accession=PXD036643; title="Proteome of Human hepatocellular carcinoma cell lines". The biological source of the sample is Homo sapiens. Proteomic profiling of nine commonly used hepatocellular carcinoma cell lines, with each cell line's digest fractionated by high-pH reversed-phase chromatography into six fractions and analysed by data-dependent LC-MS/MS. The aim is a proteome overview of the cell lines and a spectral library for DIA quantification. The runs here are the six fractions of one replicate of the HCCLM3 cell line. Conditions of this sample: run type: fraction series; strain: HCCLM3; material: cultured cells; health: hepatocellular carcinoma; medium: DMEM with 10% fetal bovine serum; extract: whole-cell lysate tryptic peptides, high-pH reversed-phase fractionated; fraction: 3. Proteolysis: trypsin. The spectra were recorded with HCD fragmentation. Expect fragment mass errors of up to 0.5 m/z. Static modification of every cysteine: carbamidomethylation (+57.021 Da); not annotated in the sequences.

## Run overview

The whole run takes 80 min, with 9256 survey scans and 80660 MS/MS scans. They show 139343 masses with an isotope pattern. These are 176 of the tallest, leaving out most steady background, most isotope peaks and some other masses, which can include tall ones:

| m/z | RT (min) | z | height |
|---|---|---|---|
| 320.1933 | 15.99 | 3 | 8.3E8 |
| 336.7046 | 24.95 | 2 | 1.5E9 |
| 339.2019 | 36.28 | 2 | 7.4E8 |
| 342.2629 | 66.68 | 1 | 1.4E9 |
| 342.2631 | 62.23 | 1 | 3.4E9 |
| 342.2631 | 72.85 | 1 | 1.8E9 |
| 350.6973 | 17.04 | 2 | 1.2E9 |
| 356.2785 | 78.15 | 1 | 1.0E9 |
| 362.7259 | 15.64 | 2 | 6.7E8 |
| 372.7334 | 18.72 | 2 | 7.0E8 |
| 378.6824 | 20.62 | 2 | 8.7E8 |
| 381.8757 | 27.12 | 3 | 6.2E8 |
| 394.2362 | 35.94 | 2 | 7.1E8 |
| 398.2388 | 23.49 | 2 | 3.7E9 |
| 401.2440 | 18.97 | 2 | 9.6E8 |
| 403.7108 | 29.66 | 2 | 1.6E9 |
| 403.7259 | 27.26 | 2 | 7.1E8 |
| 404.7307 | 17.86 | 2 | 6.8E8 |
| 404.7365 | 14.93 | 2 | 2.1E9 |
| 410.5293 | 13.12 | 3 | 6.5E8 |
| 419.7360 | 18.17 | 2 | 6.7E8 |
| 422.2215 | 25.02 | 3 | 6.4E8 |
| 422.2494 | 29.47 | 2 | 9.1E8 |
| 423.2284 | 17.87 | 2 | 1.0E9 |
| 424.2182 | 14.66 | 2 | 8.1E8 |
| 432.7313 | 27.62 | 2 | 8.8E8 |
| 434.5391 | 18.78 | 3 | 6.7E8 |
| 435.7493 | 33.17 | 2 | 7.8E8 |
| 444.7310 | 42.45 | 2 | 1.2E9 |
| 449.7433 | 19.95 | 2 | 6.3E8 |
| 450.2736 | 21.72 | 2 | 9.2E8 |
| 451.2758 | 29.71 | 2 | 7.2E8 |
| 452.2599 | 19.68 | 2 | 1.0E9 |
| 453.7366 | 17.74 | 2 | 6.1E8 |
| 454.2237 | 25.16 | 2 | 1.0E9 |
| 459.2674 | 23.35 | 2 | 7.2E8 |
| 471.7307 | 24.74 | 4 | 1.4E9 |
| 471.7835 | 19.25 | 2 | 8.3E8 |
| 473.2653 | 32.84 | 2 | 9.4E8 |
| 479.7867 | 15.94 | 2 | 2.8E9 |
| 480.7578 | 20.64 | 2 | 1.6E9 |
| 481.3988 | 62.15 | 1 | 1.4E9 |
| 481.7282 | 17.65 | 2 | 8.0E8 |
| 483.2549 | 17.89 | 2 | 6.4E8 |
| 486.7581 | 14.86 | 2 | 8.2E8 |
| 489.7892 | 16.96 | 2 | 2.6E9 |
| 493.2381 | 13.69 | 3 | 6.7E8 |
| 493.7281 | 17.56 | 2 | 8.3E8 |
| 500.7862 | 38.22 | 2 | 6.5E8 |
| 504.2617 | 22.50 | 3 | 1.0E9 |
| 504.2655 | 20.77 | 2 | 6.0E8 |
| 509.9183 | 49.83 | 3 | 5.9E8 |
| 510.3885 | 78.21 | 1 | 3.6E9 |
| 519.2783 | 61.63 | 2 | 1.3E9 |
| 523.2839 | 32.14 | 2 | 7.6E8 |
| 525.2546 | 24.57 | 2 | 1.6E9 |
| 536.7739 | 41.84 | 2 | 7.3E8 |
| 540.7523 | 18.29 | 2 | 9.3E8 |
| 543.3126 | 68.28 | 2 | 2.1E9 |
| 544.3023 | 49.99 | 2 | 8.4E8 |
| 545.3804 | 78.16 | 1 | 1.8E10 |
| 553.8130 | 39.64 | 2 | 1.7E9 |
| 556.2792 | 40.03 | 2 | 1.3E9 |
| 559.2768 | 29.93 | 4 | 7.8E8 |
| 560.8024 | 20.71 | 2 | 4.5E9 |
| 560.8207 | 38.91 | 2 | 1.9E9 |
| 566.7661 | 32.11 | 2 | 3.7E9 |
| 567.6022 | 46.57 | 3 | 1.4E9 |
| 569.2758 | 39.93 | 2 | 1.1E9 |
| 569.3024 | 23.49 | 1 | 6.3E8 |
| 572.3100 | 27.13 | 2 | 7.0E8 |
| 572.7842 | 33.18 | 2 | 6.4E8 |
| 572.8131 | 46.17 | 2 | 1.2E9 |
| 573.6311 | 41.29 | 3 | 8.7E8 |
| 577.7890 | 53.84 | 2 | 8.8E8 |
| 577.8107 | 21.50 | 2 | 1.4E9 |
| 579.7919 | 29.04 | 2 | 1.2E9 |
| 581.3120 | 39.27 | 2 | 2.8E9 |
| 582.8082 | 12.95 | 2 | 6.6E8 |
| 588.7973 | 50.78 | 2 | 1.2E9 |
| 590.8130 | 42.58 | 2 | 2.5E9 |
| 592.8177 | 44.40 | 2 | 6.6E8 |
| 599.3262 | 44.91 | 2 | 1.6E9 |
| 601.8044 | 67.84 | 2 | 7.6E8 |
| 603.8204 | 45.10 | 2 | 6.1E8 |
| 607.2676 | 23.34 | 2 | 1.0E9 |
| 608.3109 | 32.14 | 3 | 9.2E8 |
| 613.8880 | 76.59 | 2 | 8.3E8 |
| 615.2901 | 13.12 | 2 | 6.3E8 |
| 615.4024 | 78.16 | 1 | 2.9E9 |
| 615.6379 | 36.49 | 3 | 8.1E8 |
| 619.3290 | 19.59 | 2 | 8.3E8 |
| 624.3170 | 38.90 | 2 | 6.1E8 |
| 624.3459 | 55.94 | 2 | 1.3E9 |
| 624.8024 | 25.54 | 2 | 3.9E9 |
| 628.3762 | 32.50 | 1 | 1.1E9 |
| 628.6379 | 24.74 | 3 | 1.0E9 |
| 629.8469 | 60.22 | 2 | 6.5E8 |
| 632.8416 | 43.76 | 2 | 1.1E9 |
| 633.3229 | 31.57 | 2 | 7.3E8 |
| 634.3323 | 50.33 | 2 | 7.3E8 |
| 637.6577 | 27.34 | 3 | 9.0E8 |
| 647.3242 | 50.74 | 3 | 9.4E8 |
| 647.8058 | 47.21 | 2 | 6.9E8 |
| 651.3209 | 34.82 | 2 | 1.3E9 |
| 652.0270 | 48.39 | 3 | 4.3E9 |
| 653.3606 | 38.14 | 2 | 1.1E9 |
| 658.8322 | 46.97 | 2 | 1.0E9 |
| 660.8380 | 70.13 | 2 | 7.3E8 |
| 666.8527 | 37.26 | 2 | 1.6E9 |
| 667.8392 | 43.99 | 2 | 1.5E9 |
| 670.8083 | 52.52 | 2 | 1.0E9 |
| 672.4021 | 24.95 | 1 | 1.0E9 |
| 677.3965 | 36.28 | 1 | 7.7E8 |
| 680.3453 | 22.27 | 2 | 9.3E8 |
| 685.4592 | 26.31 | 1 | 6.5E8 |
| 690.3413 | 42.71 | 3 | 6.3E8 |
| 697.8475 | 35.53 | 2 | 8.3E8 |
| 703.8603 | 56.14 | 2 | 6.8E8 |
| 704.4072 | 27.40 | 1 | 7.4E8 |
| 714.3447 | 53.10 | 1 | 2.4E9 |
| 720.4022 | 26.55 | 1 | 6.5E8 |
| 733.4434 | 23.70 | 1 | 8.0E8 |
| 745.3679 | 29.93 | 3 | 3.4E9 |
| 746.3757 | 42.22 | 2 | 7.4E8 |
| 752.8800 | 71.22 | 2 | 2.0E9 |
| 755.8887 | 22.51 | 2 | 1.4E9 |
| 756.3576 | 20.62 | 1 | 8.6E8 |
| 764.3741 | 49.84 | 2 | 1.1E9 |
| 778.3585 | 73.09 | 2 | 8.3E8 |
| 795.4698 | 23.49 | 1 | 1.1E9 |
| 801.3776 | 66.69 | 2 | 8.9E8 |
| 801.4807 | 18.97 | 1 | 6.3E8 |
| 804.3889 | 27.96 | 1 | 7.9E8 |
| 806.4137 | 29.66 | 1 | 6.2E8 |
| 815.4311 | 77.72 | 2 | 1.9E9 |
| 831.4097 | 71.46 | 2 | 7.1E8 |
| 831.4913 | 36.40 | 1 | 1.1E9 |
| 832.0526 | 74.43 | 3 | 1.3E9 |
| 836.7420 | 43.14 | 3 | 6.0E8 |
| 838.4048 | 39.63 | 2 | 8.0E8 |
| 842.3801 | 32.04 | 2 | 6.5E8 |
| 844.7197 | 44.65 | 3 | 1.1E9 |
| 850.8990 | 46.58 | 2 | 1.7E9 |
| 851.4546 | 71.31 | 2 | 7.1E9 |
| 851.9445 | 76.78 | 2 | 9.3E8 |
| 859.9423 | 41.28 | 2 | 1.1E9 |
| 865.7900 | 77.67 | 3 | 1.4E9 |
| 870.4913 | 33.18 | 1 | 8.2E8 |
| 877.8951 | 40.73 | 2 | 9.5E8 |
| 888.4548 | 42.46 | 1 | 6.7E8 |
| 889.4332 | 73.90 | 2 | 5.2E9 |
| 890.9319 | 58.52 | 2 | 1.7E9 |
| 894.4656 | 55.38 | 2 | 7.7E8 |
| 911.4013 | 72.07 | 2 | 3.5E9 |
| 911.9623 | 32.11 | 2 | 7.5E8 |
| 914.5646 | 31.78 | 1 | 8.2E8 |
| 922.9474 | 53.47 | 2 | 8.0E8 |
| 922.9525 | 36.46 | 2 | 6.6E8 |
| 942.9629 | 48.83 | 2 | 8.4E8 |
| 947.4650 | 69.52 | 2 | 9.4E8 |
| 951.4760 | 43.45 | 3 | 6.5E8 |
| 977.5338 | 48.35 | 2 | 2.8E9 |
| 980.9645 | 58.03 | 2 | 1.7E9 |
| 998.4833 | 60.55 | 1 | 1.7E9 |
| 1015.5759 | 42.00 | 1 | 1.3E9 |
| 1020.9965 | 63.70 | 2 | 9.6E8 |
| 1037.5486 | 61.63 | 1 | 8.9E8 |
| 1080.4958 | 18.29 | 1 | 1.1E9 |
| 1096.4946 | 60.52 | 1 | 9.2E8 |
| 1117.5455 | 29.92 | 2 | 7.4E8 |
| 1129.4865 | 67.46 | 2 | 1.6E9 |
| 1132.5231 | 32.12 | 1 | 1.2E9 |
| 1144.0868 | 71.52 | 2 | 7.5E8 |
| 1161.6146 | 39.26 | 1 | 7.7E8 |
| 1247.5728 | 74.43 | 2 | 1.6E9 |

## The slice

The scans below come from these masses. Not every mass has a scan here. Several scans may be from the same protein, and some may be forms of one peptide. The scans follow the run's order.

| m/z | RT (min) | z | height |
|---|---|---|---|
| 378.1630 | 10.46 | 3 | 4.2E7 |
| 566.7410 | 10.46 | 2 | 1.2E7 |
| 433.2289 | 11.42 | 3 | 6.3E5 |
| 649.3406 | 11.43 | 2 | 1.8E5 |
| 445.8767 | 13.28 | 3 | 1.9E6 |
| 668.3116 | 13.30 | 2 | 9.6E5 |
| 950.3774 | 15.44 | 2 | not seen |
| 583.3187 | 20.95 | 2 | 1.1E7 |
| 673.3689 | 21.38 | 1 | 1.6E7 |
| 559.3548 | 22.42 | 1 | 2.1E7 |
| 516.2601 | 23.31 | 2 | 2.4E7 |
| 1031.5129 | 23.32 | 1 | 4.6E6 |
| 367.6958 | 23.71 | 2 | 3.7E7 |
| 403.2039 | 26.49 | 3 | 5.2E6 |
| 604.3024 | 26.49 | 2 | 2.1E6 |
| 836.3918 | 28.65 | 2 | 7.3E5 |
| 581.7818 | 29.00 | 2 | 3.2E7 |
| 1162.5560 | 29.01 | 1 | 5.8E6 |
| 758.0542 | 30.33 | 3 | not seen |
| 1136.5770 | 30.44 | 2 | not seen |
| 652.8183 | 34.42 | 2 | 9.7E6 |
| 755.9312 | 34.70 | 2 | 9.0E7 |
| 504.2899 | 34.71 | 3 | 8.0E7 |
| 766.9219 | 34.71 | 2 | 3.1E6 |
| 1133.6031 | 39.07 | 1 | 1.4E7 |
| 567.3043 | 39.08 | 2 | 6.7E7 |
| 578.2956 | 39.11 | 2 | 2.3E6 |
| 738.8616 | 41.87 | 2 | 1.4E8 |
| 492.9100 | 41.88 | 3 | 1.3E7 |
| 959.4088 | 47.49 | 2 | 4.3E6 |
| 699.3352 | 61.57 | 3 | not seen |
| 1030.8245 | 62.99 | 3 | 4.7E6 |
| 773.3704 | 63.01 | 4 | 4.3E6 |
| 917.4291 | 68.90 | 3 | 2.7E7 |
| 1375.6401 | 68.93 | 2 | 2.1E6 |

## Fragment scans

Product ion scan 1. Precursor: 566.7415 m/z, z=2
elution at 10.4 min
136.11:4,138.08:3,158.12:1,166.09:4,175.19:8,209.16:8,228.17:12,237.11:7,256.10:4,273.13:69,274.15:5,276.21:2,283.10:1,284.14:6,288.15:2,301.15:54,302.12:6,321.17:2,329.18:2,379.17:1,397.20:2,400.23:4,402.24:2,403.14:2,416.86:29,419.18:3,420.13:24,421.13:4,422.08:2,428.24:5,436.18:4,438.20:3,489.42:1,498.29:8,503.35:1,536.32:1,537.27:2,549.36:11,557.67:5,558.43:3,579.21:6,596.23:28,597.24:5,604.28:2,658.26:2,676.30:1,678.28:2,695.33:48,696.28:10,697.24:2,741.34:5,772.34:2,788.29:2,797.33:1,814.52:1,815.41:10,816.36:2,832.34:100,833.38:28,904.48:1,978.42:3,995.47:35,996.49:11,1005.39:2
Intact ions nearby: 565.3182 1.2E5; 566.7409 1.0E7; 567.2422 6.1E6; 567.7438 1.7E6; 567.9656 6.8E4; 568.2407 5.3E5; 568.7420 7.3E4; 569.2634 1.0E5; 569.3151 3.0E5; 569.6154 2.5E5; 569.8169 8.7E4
Candidate peptides: {"HYHVCCTR": "99%"}
Source protein: Bifunctional UDP-N-acetylglucosamine 2-epimerase/N-acetylmannosamine kinase (GNE, Q9Y223)
Annotation:
y1: 175.19
y2: 276.21
y3: 436.18
y4: 596.23
y5: 695.33
y6: 832.34
y6²⁺: 416.86
y7: 995.47
y7²⁺: 498.29
b2: 301.15
b3: 438.20
b4: 537.27
y3-NH3: 419.18
y4-NH3: 579.21
y5-NH3: 678.28
y6-NH3: 815.41
y7-NH3: 978.42
b2-H2O: 283.10
b2-NH3: 284.14
b3-H2O: 420.13
a2: 273.13
Imm-Y: 136.11
b3-H2O iso1: 421.13
y4 iso1: 597.24
y5 iso1: 696.28
y6-NH3 iso1: 816.36
y6 iso1: 833.38
y7 iso1: 996.49

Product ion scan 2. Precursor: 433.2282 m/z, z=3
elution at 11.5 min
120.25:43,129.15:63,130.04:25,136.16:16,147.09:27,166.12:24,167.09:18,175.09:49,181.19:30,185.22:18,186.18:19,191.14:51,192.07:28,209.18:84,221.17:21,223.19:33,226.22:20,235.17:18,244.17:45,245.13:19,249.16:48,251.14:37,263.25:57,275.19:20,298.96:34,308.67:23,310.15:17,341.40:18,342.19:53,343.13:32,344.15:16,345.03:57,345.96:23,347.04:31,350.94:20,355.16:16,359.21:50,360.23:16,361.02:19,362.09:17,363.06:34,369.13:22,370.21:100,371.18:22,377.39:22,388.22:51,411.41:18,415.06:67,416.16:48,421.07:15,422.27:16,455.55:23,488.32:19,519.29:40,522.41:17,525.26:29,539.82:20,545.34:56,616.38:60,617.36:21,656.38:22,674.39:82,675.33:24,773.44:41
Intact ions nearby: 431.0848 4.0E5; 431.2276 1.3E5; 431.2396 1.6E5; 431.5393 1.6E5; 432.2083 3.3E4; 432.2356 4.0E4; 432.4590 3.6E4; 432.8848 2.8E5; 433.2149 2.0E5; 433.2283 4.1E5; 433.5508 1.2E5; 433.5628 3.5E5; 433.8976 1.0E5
Candidate peptides: {"HIHHVESVPSR": "99%"}
Source protein: E3 ubiquitin-protein ligase CBL-B (CBLB, Q13191)
Annotation:
y1: 175.09
y3: 359.21
y5: 545.34
y6: 674.39
y7: 773.44
b2: 251.14
b3: 388.22
b4: 525.26
b4²⁺: 263.25
b6²⁺: 377.39
b7²⁺: 421.07
b3-H2O: 370.21
a2: 223.19
b3-H2O iso1: 371.18
y6 iso1: 675.33

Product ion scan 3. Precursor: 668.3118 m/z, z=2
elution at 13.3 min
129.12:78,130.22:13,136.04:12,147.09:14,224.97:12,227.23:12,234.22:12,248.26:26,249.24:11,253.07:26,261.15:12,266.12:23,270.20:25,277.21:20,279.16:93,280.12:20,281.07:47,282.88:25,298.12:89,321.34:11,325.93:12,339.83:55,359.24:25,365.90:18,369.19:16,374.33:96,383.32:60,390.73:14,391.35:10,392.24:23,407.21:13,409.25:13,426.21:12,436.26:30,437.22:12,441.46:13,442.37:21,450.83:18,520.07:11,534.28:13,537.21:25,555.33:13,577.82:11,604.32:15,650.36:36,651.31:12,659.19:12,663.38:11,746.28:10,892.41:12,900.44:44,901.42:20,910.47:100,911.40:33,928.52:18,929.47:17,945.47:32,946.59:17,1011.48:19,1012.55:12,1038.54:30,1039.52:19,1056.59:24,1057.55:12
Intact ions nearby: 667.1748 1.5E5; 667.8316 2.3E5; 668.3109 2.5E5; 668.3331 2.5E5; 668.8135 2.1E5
Candidate peptides: {"CHKPYLCETK": "99%"}
Source protein: NF-X1-type zinc finger protein NFXL1 (NFXL1, Q6ZNB6)
Annotation:
y1: 147.09
y2: 248.26
y4: 537.21
y5: 650.36
y5²⁺: 325.93
y6²⁺: 407.21
y7: 910.47
y8: 1038.54
b2: 298.12
b3: 426.21
y1-H2O: 129.12
y3-H2O: 359.24
y7-H2O: 892.41
b3-NH3: 409.25
a2: 270.20
parent-H2O²⁺: 659.19
Imm-Y: 136.04
y5 iso1: 651.31
y7 iso1: 911.40
y8 iso1: 1039.52

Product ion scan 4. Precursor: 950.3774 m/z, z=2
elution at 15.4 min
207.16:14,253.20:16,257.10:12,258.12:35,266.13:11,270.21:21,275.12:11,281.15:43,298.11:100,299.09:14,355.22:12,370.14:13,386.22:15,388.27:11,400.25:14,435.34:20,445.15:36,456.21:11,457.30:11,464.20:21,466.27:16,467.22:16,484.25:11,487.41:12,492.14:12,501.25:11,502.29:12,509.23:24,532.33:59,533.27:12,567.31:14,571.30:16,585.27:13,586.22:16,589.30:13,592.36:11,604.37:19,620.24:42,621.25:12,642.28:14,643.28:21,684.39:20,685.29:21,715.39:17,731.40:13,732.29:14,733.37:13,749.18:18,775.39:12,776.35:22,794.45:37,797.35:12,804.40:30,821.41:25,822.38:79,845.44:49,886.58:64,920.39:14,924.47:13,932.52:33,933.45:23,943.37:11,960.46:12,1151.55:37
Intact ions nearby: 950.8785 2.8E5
Candidate peptides: {"CHFGSCPPCHQPCQK": "99%"}
Source protein: NF-X1-type zinc finger protein NFXL1 (NFXL1, Q6ZNB6)
Annotation:
y2: 275.12
y3: 435.34
y4: 532.33
y6: 797.35
y9: 1151.55
b2: 298.11
b3: 445.15
b4: 502.29
b5: 589.30
b6: 749.18
b8: 943.37
y2-H2O: 257.10
y2-NH3: 258.12
y5-H2O: 642.28
y5-NH3: 643.28
b4-H2O: 484.25
b5-H2O: 571.30
a2: 270.21
y4 iso1: 533.27

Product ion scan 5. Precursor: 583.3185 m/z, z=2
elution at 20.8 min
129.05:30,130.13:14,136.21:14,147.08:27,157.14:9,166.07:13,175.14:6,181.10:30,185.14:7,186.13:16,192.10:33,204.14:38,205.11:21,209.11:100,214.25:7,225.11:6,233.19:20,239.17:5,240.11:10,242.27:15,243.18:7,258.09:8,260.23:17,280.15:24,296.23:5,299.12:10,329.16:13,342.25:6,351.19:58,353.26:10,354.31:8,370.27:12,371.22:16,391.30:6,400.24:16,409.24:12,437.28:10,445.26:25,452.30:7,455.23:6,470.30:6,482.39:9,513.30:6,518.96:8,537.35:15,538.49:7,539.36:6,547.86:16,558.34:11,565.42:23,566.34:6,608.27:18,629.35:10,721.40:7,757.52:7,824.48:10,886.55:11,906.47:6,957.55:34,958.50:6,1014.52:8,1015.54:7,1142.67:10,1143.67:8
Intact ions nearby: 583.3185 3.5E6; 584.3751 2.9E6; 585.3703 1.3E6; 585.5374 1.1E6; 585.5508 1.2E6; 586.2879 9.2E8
Candidate peptides: {"AHAEQAIGQLK": "99%"}
Source protein: Bile acid-CoA:amino acid N-acyltransferase (BAAT, Q14032)
Annotation:
y1: 147.08
y2: 260.23
y4: 445.26
y5: 558.34
y6: 629.35
y7: 757.52
y8: 886.55
y9: 957.55
y10²⁺: 547.86
b2: 209.11
b3: 280.15
b4: 409.24
b5: 537.35
b6: 608.27
b7: 721.40
b9: 906.47
y1-H2O: 129.05
y2-H2O: 242.27
y3-H2O: 370.27
y3-NH3: 371.22
y9-H2O²⁺: 470.30
b4-H2O: 391.30
a2: 181.10
b5 iso1: 538.49
y9 iso1: 958.50

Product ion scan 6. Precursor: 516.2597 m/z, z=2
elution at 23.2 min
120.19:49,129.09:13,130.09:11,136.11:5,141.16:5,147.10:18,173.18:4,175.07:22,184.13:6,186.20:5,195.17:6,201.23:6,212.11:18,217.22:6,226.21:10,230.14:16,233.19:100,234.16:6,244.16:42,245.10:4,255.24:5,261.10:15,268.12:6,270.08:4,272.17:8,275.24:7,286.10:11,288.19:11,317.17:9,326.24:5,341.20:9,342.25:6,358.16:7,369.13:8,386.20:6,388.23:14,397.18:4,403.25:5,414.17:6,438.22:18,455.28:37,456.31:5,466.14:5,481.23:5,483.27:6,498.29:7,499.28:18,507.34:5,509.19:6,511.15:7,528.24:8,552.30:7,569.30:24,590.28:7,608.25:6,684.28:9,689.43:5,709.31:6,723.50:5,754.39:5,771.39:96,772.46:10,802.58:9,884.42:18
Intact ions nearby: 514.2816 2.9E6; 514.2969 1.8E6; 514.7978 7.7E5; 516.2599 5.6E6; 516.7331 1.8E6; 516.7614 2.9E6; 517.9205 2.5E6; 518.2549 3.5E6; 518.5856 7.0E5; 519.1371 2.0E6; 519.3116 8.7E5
Candidate peptides: {"FLSDNPNPK": "99%"}
Source protein: NPC intracellular cholesterol transporter 1 (NPC1, O15118)
Annotation:
y1: 147.10
y2: 244.16
y3: 358.16
y4: 455.28
y5: 569.30
y6: 684.28
y7: 771.39
y7²⁺: 386.20
y8: 884.42
b2: 261.10
y1-H2O: 129.09
y2-H2O: 226.21
y3-NH3: 341.20
y4-NH3: 438.22
y5-NH3: 552.30
y7-NH3: 754.39
a2: 233.19
parent-H2O²⁺: 507.34
y4 iso1: 456.31
y7 iso1: 772.46

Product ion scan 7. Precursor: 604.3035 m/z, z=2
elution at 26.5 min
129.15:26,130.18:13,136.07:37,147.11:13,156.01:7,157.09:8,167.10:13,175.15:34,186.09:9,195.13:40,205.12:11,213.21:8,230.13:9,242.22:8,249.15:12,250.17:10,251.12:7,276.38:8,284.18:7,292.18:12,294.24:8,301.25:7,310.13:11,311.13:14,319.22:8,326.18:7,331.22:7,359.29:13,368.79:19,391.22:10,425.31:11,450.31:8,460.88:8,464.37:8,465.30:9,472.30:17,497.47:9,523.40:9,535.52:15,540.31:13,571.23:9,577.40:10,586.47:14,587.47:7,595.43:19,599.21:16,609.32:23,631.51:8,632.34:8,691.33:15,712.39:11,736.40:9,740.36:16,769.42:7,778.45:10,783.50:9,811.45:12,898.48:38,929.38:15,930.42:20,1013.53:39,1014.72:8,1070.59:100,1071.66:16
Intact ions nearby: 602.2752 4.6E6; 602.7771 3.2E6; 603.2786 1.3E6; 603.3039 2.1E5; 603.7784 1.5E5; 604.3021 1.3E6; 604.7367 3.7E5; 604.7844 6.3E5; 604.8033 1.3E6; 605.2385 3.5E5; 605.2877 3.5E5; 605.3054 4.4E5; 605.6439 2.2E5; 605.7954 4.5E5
Candidate peptides: {"HGDSAMHLALR": "99%"}
Source protein: Nuclear factor NF-kappa-B p100 subunit (NFKB2, Q00653)
Annotation:
y1: 175.15
y3: 359.29
y4: 472.30
y5: 609.32
y6: 740.36
y7: 811.45
y8: 898.48
y9: 1013.53
y10: 1070.59
b2: 195.13
b3: 310.13
b6: 599.21
b7: 736.40
b7²⁺: 368.79
b8²⁺: 425.31
b9²⁺: 460.88
y1-H2O: 157.09
b3-H2O: 292.18
a2: 167.10
a6: 571.23
parent-H2O²⁺: 595.43
y9 iso1: 1014.72
y10 iso1: 1071.66

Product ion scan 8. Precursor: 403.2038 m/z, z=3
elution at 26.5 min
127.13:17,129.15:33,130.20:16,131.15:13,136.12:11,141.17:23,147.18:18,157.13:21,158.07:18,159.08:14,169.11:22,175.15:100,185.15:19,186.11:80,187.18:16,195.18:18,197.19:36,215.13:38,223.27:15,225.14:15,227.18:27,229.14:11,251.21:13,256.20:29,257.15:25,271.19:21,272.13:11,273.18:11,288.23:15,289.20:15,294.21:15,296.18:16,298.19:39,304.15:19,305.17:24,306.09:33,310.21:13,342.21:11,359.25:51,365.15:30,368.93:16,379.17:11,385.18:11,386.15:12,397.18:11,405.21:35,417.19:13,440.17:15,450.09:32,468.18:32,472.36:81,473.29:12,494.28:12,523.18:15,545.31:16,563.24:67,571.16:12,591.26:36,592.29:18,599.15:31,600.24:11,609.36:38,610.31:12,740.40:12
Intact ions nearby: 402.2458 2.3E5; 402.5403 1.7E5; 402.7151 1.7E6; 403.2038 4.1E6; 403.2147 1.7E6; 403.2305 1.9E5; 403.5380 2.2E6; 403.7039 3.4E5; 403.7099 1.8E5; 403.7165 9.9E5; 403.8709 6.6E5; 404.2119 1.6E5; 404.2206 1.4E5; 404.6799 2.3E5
Same neutral mass as scan 7, at another charge and at about the same time. Recurring here: that scan's b3, b6, b7²⁺, y1, y3, y4, y5 and y6.
Candidate peptides: {"HGDSAMHLALR": "99%"}
Source protein: Nuclear factor NF-kappa-B p100 subunit (NFKB2, Q00653)
Annotation:
y1: 175.15
y2: 288.23
y3: 359.25
y4: 472.36
y5: 609.36
y5²⁺: 305.17
y6: 740.40
y8²⁺: 450.09
b2: 195.18
b3: 310.21
b4: 397.18
b5: 468.18
b6: 599.15
b7²⁺: 368.93
y1-H2O: 157.13
y3-NH3: 342.21
b4-H2O: 379.17
y2-NH3 or y7³⁺: 271.19
y4 iso1: 473.29
b6 iso1: 600.24
y5 iso1: 610.31

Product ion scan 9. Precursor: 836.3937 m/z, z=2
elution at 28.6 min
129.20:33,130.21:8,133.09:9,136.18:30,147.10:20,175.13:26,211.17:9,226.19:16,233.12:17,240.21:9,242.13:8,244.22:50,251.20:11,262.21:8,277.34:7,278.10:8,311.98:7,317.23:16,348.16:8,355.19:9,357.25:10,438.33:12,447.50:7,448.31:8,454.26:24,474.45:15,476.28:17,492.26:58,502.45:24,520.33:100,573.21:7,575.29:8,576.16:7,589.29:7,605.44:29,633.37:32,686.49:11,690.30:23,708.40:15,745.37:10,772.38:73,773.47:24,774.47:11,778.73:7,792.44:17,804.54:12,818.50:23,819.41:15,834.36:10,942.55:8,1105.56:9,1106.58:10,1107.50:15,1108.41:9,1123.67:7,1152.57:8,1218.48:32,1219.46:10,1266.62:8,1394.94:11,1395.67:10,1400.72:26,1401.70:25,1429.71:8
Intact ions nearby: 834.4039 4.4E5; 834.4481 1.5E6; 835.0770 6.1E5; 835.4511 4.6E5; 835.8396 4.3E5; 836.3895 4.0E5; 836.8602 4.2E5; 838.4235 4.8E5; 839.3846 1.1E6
Candidate peptides: {"YNCEYSGPPKPLPK with a sodium ion in place of a proton (+21.982 Da); the site is not settled": "40%"}
Source protein: NPC intracellular cholesterol transporter 1 (NPC1, O15118), if the peptide is right
Annotation:
y1: 147.10
y2: 244.22
y3: 357.25
y4: 454.26
b2: 278.10
b3: 438.33
b4: 589.29
b10: 1218.48
y1-H2O: 129.20
y2-H2O: 226.19
b10 iso1: 1219.46

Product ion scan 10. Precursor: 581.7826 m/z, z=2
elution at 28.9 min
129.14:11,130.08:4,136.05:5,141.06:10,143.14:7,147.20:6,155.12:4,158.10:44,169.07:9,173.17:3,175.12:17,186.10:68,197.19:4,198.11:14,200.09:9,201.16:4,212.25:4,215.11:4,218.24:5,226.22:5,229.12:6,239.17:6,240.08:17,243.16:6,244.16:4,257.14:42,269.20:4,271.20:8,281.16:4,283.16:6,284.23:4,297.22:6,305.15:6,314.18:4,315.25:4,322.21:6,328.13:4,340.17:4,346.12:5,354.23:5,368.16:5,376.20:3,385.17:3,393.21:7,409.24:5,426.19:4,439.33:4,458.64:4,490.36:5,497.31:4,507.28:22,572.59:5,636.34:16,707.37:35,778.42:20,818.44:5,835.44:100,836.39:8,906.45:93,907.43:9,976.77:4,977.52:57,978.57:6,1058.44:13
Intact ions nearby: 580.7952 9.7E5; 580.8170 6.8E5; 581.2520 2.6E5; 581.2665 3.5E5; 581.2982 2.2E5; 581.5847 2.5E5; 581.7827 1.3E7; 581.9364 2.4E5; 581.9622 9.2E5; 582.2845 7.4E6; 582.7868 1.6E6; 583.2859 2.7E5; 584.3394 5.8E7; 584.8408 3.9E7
Candidate peptides: {"NAAAGAAENAFR": "99%"}
Source protein: Secretory carrier-associated membrane protein 3 (SCAMP3, O14828)
Annotation:
y1: 175.12
y2: 322.21
y3: 393.21
y4: 507.28
y5: 636.34
y6: 707.37
y6²⁺: 354.23
y7: 778.42
y8: 835.44
y9: 906.45
y10: 977.52
b2: 186.10
b3: 257.14
b4: 328.13
b5: 385.17
y2-NH3: 305.15
y3-NH3: 376.20
y4-NH3: 490.36
y8-NH3: 818.44
b2-NH3: 169.07
b3-H2O: 239.17
b3-NH3: 240.08
b5-NH3: 368.16
a2: 158.10
a3: 229.12
y8 iso1: 836.39
y9 iso1: 907.43
y10 iso1: 978.57

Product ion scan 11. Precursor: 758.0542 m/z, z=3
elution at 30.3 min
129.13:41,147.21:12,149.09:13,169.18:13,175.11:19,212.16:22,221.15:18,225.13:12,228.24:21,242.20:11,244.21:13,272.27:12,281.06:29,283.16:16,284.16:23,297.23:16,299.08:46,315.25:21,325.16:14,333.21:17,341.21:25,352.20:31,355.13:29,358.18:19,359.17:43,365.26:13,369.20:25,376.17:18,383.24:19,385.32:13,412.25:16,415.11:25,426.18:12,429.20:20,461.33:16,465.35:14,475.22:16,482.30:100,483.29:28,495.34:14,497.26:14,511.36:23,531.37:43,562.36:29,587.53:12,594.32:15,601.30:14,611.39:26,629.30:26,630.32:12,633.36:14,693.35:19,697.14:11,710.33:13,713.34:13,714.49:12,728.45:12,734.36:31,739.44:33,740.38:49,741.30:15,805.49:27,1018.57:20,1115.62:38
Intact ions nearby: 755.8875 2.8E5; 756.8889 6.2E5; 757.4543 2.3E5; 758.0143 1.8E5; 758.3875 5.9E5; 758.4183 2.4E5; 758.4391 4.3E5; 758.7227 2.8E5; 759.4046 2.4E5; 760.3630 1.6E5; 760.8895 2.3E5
Candidate peptides: {"EKGSVGAVPSGTSPGGVATTAAAGSR": "90%"}
Source protein: NF-X1-type zinc finger protein NFXL1 (NFXL1, Q6ZNB6)
Annotation:
y1: 175.11
y5: 461.33
y7: 633.36
y8: 734.36
y9: 805.49
y12: 1018.57
y13: 1115.62
b3: 315.25
b7: 629.30
b8: 728.45
y2-H2O: 244.21
b3-H2O: 297.23
b7-H2O: 611.39
b7 iso1: 630.32

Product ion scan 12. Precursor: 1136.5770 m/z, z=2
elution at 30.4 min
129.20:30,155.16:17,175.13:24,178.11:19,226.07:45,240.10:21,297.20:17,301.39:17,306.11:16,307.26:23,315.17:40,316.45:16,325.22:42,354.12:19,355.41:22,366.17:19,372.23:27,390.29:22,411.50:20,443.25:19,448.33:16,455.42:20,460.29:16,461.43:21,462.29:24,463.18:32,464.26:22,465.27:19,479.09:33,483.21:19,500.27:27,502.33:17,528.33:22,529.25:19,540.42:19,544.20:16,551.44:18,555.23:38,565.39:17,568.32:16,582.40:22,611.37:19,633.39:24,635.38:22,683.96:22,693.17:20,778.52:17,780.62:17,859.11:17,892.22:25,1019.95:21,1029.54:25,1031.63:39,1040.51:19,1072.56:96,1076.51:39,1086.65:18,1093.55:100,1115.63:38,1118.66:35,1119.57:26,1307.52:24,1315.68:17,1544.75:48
The same neutral mass as scan 11, in a different charge state and at about the same time. Recurring here: that scan's b3, y1, y7 and y13.
Candidate peptides: {"EKGSVGAVPSGTSPGGVATTAAAGSR": "90%"}
Source protein: NF-X1-type zinc finger protein NFXL1 (NFXL1, Q6ZNB6)
Annotation:
y1: 175.13
y4: 390.29
y7: 633.39
y13: 1115.63
y18: 1544.75
b3: 315.17
y4-H2O: 372.23
y5-H2O: 443.25
b2-H2O: 240.10
b3-H2O: 297.20
b5-H2O: 483.21
b6-H2O: 540.42
b7-H2O: 611.37

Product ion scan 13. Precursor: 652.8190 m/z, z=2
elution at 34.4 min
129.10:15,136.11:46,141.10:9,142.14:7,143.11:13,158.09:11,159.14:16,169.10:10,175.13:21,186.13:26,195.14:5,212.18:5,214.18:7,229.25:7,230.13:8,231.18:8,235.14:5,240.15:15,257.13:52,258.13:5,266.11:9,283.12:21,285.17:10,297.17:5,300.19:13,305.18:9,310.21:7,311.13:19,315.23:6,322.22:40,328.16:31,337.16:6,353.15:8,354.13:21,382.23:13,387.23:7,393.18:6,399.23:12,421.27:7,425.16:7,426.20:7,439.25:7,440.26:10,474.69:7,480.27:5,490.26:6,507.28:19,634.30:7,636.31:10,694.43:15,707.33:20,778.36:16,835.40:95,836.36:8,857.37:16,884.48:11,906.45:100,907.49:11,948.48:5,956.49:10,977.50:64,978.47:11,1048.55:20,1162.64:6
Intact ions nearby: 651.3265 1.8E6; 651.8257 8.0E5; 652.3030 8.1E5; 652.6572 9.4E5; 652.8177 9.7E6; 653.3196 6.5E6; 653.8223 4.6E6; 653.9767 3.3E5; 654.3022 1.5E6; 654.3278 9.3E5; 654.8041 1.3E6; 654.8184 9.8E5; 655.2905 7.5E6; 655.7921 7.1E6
Relative to scan 10, this peptide measures about 142.07 Da heavier. Recurring here: scan 10's y3, y4, y5, y6, y7, y8, y9 and y10. Shifted by that mass: scan 10's b2 to 328.16 (b4 here), b3 to 399.23 (b5 here).
Candidate peptides: {"AANAAAGAAENAFR": "99%"}
Source protein: Secretory carrier-associated membrane protein 3 (SCAMP3, O14828)
Annotation:
y1: 175.13
y2: 322.22
y3: 393.18
y4: 507.28
y5: 636.31
y6: 707.33
y7: 778.36
y8: 835.40
y9: 906.45
y10: 977.50
y11: 1048.55
y12: 1162.64
b2: 143.11
b3: 257.13
b4: 328.16
b5: 399.23
y1-NH3: 158.09
y2-NH3: 305.18
y4-NH3: 490.26
y10-H2O²⁺: 480.27
b3-NH3: 240.15
b4-H2O: 310.21
b4-NH3: 311.13
b5-NH3: 382.23
a3: 229.25
a4: 300.19
a11: 884.48
y8 iso1: 836.36
y9 iso1: 907.49
y10 iso1: 978.47

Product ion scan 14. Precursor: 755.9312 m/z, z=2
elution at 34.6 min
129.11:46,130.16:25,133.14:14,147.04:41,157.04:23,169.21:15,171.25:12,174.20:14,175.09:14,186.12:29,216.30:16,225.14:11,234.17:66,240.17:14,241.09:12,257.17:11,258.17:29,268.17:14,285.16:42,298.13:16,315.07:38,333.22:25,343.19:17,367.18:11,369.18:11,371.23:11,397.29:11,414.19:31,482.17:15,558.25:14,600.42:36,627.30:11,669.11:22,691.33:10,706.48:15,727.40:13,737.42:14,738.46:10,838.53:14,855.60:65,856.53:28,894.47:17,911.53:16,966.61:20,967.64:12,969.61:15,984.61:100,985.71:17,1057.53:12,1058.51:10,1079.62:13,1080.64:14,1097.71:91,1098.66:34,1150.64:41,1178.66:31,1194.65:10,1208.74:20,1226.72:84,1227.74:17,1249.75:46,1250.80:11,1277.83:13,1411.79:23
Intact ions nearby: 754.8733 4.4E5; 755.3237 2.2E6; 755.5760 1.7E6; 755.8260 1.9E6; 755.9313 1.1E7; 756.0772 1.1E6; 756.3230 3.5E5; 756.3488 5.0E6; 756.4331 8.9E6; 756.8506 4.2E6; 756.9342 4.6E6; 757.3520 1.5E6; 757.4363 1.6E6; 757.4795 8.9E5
Candidate peptides: {"VGQEIEVRPGIVSK": "99%"}
Source protein: Eukaryotic translation initiation factor 2 subunit 3 (EIF2S3, P41091)
Annotation:
y1: 147.04
y2: 234.17
y3: 333.22
y6: 600.42
y8: 855.60
y9: 984.61
y10: 1097.71
y11: 1226.72
y13: 1411.79
y13²⁺: 706.48
b2: 157.04
b3: 285.16
b4: 414.19
b8: 911.53
b11: 1178.66
b12: 1277.83
y8-NH3: 838.53
y9-H2O: 966.61
y10-H2O: 1079.62
y10-NH3: 1080.64
y11-H2O: 1208.74
b3-NH3: 268.17
b4-NH3: 397.29
b7-H2O: 737.42
b8-NH3: 894.47
a2: 129.11
a3: 257.17
a7: 727.40
y8 iso1: 856.53
y9-H2O iso1: 967.64
y9 iso1: 985.71
y10 iso1: 1098.66
y11 iso1: 1227.74

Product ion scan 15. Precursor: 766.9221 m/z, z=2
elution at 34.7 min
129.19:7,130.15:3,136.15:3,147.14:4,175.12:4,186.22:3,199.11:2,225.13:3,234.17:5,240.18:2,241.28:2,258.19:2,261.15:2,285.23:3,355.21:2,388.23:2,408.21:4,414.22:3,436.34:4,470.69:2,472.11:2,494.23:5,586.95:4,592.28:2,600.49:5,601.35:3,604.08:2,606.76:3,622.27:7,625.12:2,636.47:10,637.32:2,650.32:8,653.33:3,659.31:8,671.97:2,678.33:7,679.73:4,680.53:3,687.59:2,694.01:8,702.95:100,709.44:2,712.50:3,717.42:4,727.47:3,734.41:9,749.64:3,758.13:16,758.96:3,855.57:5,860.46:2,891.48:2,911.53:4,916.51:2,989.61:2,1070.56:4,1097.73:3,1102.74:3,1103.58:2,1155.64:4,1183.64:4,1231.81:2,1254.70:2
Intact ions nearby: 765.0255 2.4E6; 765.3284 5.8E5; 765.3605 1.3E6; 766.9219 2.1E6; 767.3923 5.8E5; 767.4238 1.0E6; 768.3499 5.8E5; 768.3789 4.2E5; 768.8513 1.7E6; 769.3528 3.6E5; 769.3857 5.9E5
Relative to scan 14, the neutral mass is about 21.98 Da heavier. Recurring here: scan 14's b3, y1, y2, y6, y8 and y10. Shifted by that mass, divided by the ion's charge: scan 14's b4 to 436.34, y13²⁺ to 717.42.
Candidate peptides: {"VGQEIEVRPGIVSK plus a sodium ion in place of a proton (+21.982 Da), site not determined": "90%"}
Source protein: Eukaryotic translation initiation factor 2 subunit 3 (EIF2S3, P41091)
Annotation:
y1: 147.14
y2: 234.17
y6: 600.49
y8: 855.57
y10: 1097.73
y13²⁺: 717.42
b3: 285.23
b4: 436.34
b6: 678.33
b8-NH3: 916.51
b10-NH3: 1070.56
b11-NH3: 1183.64
a4: 408.21
a6: 650.32
parent-H2O²⁺: 758.13

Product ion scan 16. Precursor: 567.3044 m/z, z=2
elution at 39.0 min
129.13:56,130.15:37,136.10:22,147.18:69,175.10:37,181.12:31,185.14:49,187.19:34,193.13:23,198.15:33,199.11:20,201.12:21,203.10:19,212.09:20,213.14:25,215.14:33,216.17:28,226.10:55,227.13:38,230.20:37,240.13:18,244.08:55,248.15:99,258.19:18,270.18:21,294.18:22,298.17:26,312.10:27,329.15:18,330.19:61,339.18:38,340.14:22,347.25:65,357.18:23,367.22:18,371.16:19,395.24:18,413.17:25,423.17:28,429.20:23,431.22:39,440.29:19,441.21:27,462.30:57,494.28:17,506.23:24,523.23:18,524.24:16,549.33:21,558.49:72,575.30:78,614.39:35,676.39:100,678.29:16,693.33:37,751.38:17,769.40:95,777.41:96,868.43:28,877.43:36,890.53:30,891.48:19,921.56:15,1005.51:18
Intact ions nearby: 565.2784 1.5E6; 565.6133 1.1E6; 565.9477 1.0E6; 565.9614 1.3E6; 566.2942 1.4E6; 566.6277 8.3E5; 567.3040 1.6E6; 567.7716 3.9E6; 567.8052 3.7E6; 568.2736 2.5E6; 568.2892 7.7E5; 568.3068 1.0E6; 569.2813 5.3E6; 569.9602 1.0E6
Candidate peptides: {"QDLTTLDVTK": "99%"}
Source protein: Eukaryotic translation initiation factor 2 subunit 3 (EIF2S3, P41091) (or a close relative)
Annotation:
y1: 147.18
y2: 248.15
y3: 347.25
y4: 462.30
y5: 575.30
y6: 676.39
y7: 777.41
y8: 890.53
y9: 1005.51
b2: 244.08
b3: 357.18
y1-H2O: 129.13
b2-H2O: 226.10
b4-H2O: 440.29
b4-NH3: 441.21
b7-H2O: 769.40
b8-H2O: 868.43
a3: 329.15
b3-H2O or y6²⁺: 339.18
parent-H2O²⁺: 558.49
y8 iso1: 891.48

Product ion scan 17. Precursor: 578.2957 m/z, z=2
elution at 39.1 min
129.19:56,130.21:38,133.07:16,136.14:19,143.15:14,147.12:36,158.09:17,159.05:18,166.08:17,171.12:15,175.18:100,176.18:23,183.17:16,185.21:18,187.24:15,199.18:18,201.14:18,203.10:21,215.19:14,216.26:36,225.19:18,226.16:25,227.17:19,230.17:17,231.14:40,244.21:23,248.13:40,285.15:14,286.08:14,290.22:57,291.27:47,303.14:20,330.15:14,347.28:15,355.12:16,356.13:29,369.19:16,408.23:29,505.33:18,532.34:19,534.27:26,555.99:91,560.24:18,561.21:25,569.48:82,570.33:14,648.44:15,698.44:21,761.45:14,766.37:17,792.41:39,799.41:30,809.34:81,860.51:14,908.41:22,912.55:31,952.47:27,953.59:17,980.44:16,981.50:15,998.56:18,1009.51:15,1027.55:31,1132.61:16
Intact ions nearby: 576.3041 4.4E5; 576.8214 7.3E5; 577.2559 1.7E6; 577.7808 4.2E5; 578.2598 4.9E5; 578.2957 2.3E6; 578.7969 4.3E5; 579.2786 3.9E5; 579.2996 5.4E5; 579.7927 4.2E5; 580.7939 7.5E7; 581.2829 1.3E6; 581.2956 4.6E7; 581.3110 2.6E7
Relative to scan 16, this peptide measures about 21.98 Da heavier. Recurring here: that scan's b2, y1, y2 and y3. Moved by the same mass: that scan's y6 to 698.44, y7 to 799.41, y8 to 912.55, y9 to 1027.55.
Candidate peptides: {"QDLTTLDVTK with a sodium ion in place of a proton (+21.982 Da) (unlocalised)": "90%"}
Source protein: Eukaryotic translation initiation factor 2 subunit 3 (EIF2S3, P41091) (or a close relative)
Annotation:
y1: 147.12
y2: 248.13
y3: 347.28
y6: 698.44
y7: 799.41
y8: 912.55
y9: 1027.55
b2: 244.21
b7: 809.34
b8: 908.41
b9: 1009.51
y1-H2O: 129.19
y2-H2O: 230.17
y2-NH3: 231.14
b2-H2O: 226.16
parent-H2O²⁺: 569.48

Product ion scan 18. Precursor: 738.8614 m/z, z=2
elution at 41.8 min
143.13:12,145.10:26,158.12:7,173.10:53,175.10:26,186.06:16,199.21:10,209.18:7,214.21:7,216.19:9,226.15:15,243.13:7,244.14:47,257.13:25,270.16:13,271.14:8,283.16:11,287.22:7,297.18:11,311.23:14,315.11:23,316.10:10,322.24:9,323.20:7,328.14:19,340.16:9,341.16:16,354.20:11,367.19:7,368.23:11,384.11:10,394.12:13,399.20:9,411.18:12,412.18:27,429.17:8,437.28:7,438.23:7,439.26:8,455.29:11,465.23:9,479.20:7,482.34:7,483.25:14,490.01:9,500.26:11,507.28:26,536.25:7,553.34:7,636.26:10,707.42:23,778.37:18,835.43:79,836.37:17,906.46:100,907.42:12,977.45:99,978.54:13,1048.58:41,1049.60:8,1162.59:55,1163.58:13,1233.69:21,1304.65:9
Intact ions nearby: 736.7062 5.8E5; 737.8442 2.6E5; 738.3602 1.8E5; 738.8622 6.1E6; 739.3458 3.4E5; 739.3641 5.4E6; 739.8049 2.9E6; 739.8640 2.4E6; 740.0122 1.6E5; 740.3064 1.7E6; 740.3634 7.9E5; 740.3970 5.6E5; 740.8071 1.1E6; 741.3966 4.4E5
Relative to scan 13, this peptide measures about 172.08 Da heavier. Recurring here: that scan's y5, y6, y7, y8, y9, y10, y11 and y12. Shifted by that mass: scan 13's b2 to 315.11 (b4 here), b3 to 429.17 (b5 here), b4 to 500.26 (b6 here).
Candidate peptides: {"TAAANAAAGAAENAFR": "99%"}
Source protein: Secretory carrier-associated membrane protein 3 (SCAMP3, O14828)
Annotation:
y1: 175.10
y2: 322.24
y4: 507.28
y5: 636.26
y6: 707.42
y7: 778.37
y8: 835.43
y9: 906.46
y10: 977.45
y11: 1048.58
y12: 1162.59
y13: 1233.69
y14: 1304.65
b2: 173.10
b3: 244.14
b4: 315.11
b5: 429.17
b6: 500.26
y1-NH3: 158.12
b3-H2O: 226.15
b4-H2O: 297.18
b5-H2O: 411.18
b5-NH3: 412.18
b6-H2O: 482.34
b6-NH3: 483.25
b7-H2O: 553.34
a2: 145.10
a3: 216.19
a4: 287.22
y8 iso1: 836.37
y9 iso1: 907.42
y10 iso1: 978.54
y11 iso1: 1049.60
y12 iso1: 1163.58

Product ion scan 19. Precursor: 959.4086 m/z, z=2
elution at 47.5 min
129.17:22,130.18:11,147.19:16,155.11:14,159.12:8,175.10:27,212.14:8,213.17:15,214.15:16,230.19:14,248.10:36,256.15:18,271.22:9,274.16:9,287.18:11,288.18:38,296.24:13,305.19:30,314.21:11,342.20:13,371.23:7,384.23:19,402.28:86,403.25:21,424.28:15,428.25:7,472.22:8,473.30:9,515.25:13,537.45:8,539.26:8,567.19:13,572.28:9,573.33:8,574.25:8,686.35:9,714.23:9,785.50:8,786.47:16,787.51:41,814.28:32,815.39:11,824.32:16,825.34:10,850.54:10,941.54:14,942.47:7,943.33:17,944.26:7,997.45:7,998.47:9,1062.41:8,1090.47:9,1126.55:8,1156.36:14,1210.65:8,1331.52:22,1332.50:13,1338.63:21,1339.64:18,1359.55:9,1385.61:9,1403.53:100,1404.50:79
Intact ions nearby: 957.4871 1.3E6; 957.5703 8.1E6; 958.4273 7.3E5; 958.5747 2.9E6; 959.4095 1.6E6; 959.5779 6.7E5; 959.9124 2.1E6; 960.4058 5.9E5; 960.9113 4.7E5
Candidate peptides: {"SCGSSTPDEFPTDIPGTK, carrying a sodium ion in place of a proton (+21.982 Da) at an undetermined site": "90%"}
Source protein: Eukaryotic translation initiation factor 2 subunit 3 (EIF2S3, P41091)
Annotation:
y1: 147.19
y4: 402.28
y5: 515.25
y10: 1126.55
y12: 1338.63
b9: 943.33
b10: 1090.47
b13: 1403.53
y1-H2O: 129.17
y3-NH3: 288.18
y4-H2O: 384.23
b13-H2O: 1385.61
a10: 1062.41
y2-H2O or b2-H2O: 230.19
b2 or y2: 248.10
y3-H2O or b3-H2O: 287.18
y3 or b3: 305.19
y4 iso1: 403.25
b9 iso1: 944.26
y12 iso1: 1339.64
b13 iso1: 1404.50

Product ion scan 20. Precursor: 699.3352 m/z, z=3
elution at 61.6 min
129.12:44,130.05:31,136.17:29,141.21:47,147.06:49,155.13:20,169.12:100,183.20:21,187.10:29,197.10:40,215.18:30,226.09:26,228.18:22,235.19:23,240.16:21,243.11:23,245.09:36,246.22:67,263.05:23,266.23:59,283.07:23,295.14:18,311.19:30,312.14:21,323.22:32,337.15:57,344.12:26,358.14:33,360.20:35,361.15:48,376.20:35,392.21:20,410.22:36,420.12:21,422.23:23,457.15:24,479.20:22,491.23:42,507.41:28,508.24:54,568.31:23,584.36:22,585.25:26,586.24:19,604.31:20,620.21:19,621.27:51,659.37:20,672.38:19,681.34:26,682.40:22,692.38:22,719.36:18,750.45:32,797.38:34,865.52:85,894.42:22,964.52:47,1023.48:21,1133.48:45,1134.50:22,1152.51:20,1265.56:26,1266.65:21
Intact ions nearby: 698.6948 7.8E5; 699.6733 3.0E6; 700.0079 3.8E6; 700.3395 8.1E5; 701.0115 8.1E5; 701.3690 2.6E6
Candidate peptides: {"AGPPVYFVLEEGHDYTSSK": "99%"}
Source protein: NPC intracellular cholesterol transporter 1 (NPC1, O15118)
Annotation:
y1: 147.06
y8: 894.42
y9: 1023.48
y10: 1152.51
y11: 1265.56
b2: 129.12
b3: 226.09
b4: 323.22
a4: 295.14
y4 or b5: 422.23
y5 or b6: 585.25
Imm-Y: 136.17
y11 iso1: 1266.65

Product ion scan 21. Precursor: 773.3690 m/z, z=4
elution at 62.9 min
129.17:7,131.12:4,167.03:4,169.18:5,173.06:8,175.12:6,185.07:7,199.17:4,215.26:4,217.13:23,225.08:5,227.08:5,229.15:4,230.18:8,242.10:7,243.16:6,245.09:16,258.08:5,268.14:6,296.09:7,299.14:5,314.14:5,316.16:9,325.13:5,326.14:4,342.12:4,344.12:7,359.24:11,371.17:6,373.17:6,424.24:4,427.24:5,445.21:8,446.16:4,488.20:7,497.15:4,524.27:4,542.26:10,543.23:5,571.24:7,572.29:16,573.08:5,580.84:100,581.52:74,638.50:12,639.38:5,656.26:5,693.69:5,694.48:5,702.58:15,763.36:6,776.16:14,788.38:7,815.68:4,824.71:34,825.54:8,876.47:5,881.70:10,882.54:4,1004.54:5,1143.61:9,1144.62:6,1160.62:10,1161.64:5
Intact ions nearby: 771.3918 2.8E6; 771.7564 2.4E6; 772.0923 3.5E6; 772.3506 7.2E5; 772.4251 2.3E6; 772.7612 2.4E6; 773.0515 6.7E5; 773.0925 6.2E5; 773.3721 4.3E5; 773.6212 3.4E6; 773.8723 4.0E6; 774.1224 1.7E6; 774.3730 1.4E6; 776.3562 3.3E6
Candidate peptides: {"DGGNPFAEPSELDNPFQDPAVIQHRPSR": "99%"}
Source protein: Secretory carrier-associated membrane protein 3 (SCAMP3, O14828)
Annotation:
y1: 175.12
y3: 359.24
y10: 1160.62
y10²⁺: 580.84
y11²⁺: 638.50
y12²⁺: 702.58
y13²⁺: 776.16
y14²⁺: 824.71
y15²⁺: 881.70
b2: 173.06
b3: 230.18
b4: 344.12
b8: 788.38
y2-NH3: 245.09
y7-NH3: 876.47
b5-NH3: 424.24
b6-NH3: 571.24
a4: 316.16
y10 iso1: 1161.64

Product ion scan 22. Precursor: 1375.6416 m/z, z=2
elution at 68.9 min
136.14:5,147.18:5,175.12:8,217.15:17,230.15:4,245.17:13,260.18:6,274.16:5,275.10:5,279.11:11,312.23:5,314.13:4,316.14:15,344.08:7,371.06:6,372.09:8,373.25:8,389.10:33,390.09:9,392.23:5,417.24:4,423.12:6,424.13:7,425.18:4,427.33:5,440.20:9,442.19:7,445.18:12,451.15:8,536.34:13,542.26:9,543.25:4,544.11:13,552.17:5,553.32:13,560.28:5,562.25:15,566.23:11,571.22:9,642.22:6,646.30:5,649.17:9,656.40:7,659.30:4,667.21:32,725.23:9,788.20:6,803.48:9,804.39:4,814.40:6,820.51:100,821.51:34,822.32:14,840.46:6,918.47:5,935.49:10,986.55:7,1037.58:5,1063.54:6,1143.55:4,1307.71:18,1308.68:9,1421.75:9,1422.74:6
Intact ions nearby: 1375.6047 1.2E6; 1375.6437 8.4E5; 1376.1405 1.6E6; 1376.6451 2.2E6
Relative to scan 21, the neutral mass is about 340.18 Da lighter. Recurring here: scan 21's b3, b4, b8 and y1. Shifted by that mass: scan 21's y10 to 820.51 (y7 here).
Candidate peptides: {"DGGNPFAEPSELDNPFQDPAVIQHR": "99%"}
Source protein: Secretory carrier-associated membrane protein 3 (SCAMP3, O14828)
Annotation:
y1: 175.12
y2: 312.23
y3: 440.20
y4: 553.32
y7: 820.51
y8: 935.49
y9: 1063.54
y11: 1307.71
y12: 1421.75
b3: 230.15
b4: 344.08
b7: 659.30
b8: 788.20
y4-NH3: 536.34
y7-NH3: 803.48
y8-NH3: 918.47
y18-H2O²⁺: 1037.58
b5-H2O: 423.12
b5-NH3: 424.13
b6-NH3: 571.22
b7-NH3: 642.22
a4: 316.14
a6: 560.28
y7-NH3 iso1: 804.39
y7 iso1: 821.51
y11 iso1: 1308.68
y12 iso1: 1422.74

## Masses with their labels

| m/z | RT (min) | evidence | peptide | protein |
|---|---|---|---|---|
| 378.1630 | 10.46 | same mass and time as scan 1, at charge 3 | HYHVCCTR | GNE |
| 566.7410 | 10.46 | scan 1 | HYHVCCTR | GNE |
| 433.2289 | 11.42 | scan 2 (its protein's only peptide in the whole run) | HIHHVESVPSR | CBLB (rests on one peptide) |
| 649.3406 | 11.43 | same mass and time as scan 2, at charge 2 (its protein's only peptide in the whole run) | HIHHVESVPSR | CBLB (rests on one peptide) |
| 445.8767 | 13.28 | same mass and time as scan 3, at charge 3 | CHKPYLCETK | NFXL1 |
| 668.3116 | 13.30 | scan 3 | CHKPYLCETK | NFXL1 |
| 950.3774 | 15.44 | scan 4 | CHFGSCPPCHQPCQK | NFXL1 |
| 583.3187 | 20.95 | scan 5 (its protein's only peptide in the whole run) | AHAEQAIGQLK | BAAT (rests on one peptide) |
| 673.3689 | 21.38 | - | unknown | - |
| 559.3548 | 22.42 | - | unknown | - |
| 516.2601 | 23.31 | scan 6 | FLSDNPNPK | NPC1 |
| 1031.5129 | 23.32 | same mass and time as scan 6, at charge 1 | FLSDNPNPK | NPC1 |
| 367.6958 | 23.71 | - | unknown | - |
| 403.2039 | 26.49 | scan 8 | HGDSAMHLALR | NFKB2 |
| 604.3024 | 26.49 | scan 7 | HGDSAMHLALR | NFKB2 |
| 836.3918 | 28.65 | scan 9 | YNCEYSGPPKPLPK, carrying a sodium ion in place of a proton (+21.982 Da) at an undetermined site (only a guess) | NPC1, if the peptide is right |
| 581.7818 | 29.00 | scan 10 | NAAAGAAENAFR | SCAMP3 |
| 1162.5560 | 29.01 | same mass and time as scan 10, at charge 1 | NAAAGAAENAFR | SCAMP3 |
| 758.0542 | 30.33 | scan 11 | EKGSVGAVPSGTSPGGVATTAAAGSR | NFXL1 |
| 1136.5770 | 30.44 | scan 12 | EKGSVGAVPSGTSPGGVATTAAAGSR | NFXL1 |
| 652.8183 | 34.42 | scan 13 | AANAAAGAAENAFR | SCAMP3 |
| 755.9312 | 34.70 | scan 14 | VGQEIEVRPGIVSK | EIF2S3 |
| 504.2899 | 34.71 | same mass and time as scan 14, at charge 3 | VGQEIEVRPGIVSK | EIF2S3 |
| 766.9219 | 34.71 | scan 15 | VGQEIEVRPGIVSK, carrying a sodium ion in place of a proton (+21.982 Da) at an undetermined site | EIF2S3 |
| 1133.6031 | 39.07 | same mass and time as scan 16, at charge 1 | QDLTTLDVTK | EIF2S3 (or a close relative) |
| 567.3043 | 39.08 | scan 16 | QDLTTLDVTK | EIF2S3 (or a close relative) |
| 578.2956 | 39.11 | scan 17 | QDLTTLDVTK with a sodium ion in place of a proton (+21.982 Da) (unlocalised) | EIF2S3 (or a close relative) |
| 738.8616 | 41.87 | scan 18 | TAAANAAAGAAENAFR | SCAMP3 |
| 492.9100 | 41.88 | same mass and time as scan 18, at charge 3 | TAAANAAAGAAENAFR | SCAMP3 |
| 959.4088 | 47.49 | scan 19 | SCGSSTPDEFPTDIPGTK with a sodium ion in place of a proton (+21.982 Da); the site is not settled | EIF2S3 |
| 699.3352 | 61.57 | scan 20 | AGPPVYFVLEEGHDYTSSK | NPC1 |
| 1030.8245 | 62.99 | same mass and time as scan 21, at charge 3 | DGGNPFAEPSELDNPFQDPAVIQHRPSR | SCAMP3 |
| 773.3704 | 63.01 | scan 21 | DGGNPFAEPSELDNPFQDPAVIQHRPSR | SCAMP3 |
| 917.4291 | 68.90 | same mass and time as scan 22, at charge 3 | DGGNPFAEPSELDNPFQDPAVIQHR | SCAMP3 |
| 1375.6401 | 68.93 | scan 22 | DGGNPFAEPSELDNPFQDPAVIQHR | SCAMP3 |

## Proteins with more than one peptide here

- Scans 3, 4, 11 and 12: 3 peptides of NF-X1-type zinc finger protein NFXL1 (NFXL1, Q6ZNB6). These scans cover residues 38-63, 460-469 and 570-584 of its 911 residues.
- Scans 6 and 20: 2 peptides of NPC intracellular cholesterol transporter 1 (NPC1, O15118). These scans cover residues 885-903 and 1002-1010 of its 1278 residues. Scan 9 may belong here too.
- Scans 10, 13, 18, 21 and 22: 5 peptides of Secretory carrier-associated membrane protein 3 (SCAMP3, O14828). These scans cover residues 6-33 and 330-345 of its 347 residues.
- Scans 14, 15, 16, 17 and 19: 3 peptides of Eukaryotic translation initiation factor 2 subunit 3 (EIF2S3, P41091). These scans cover residues 18-27, 104-121 and 290-303 of its 472 residues. 1 of the peptides could also come from a close relative.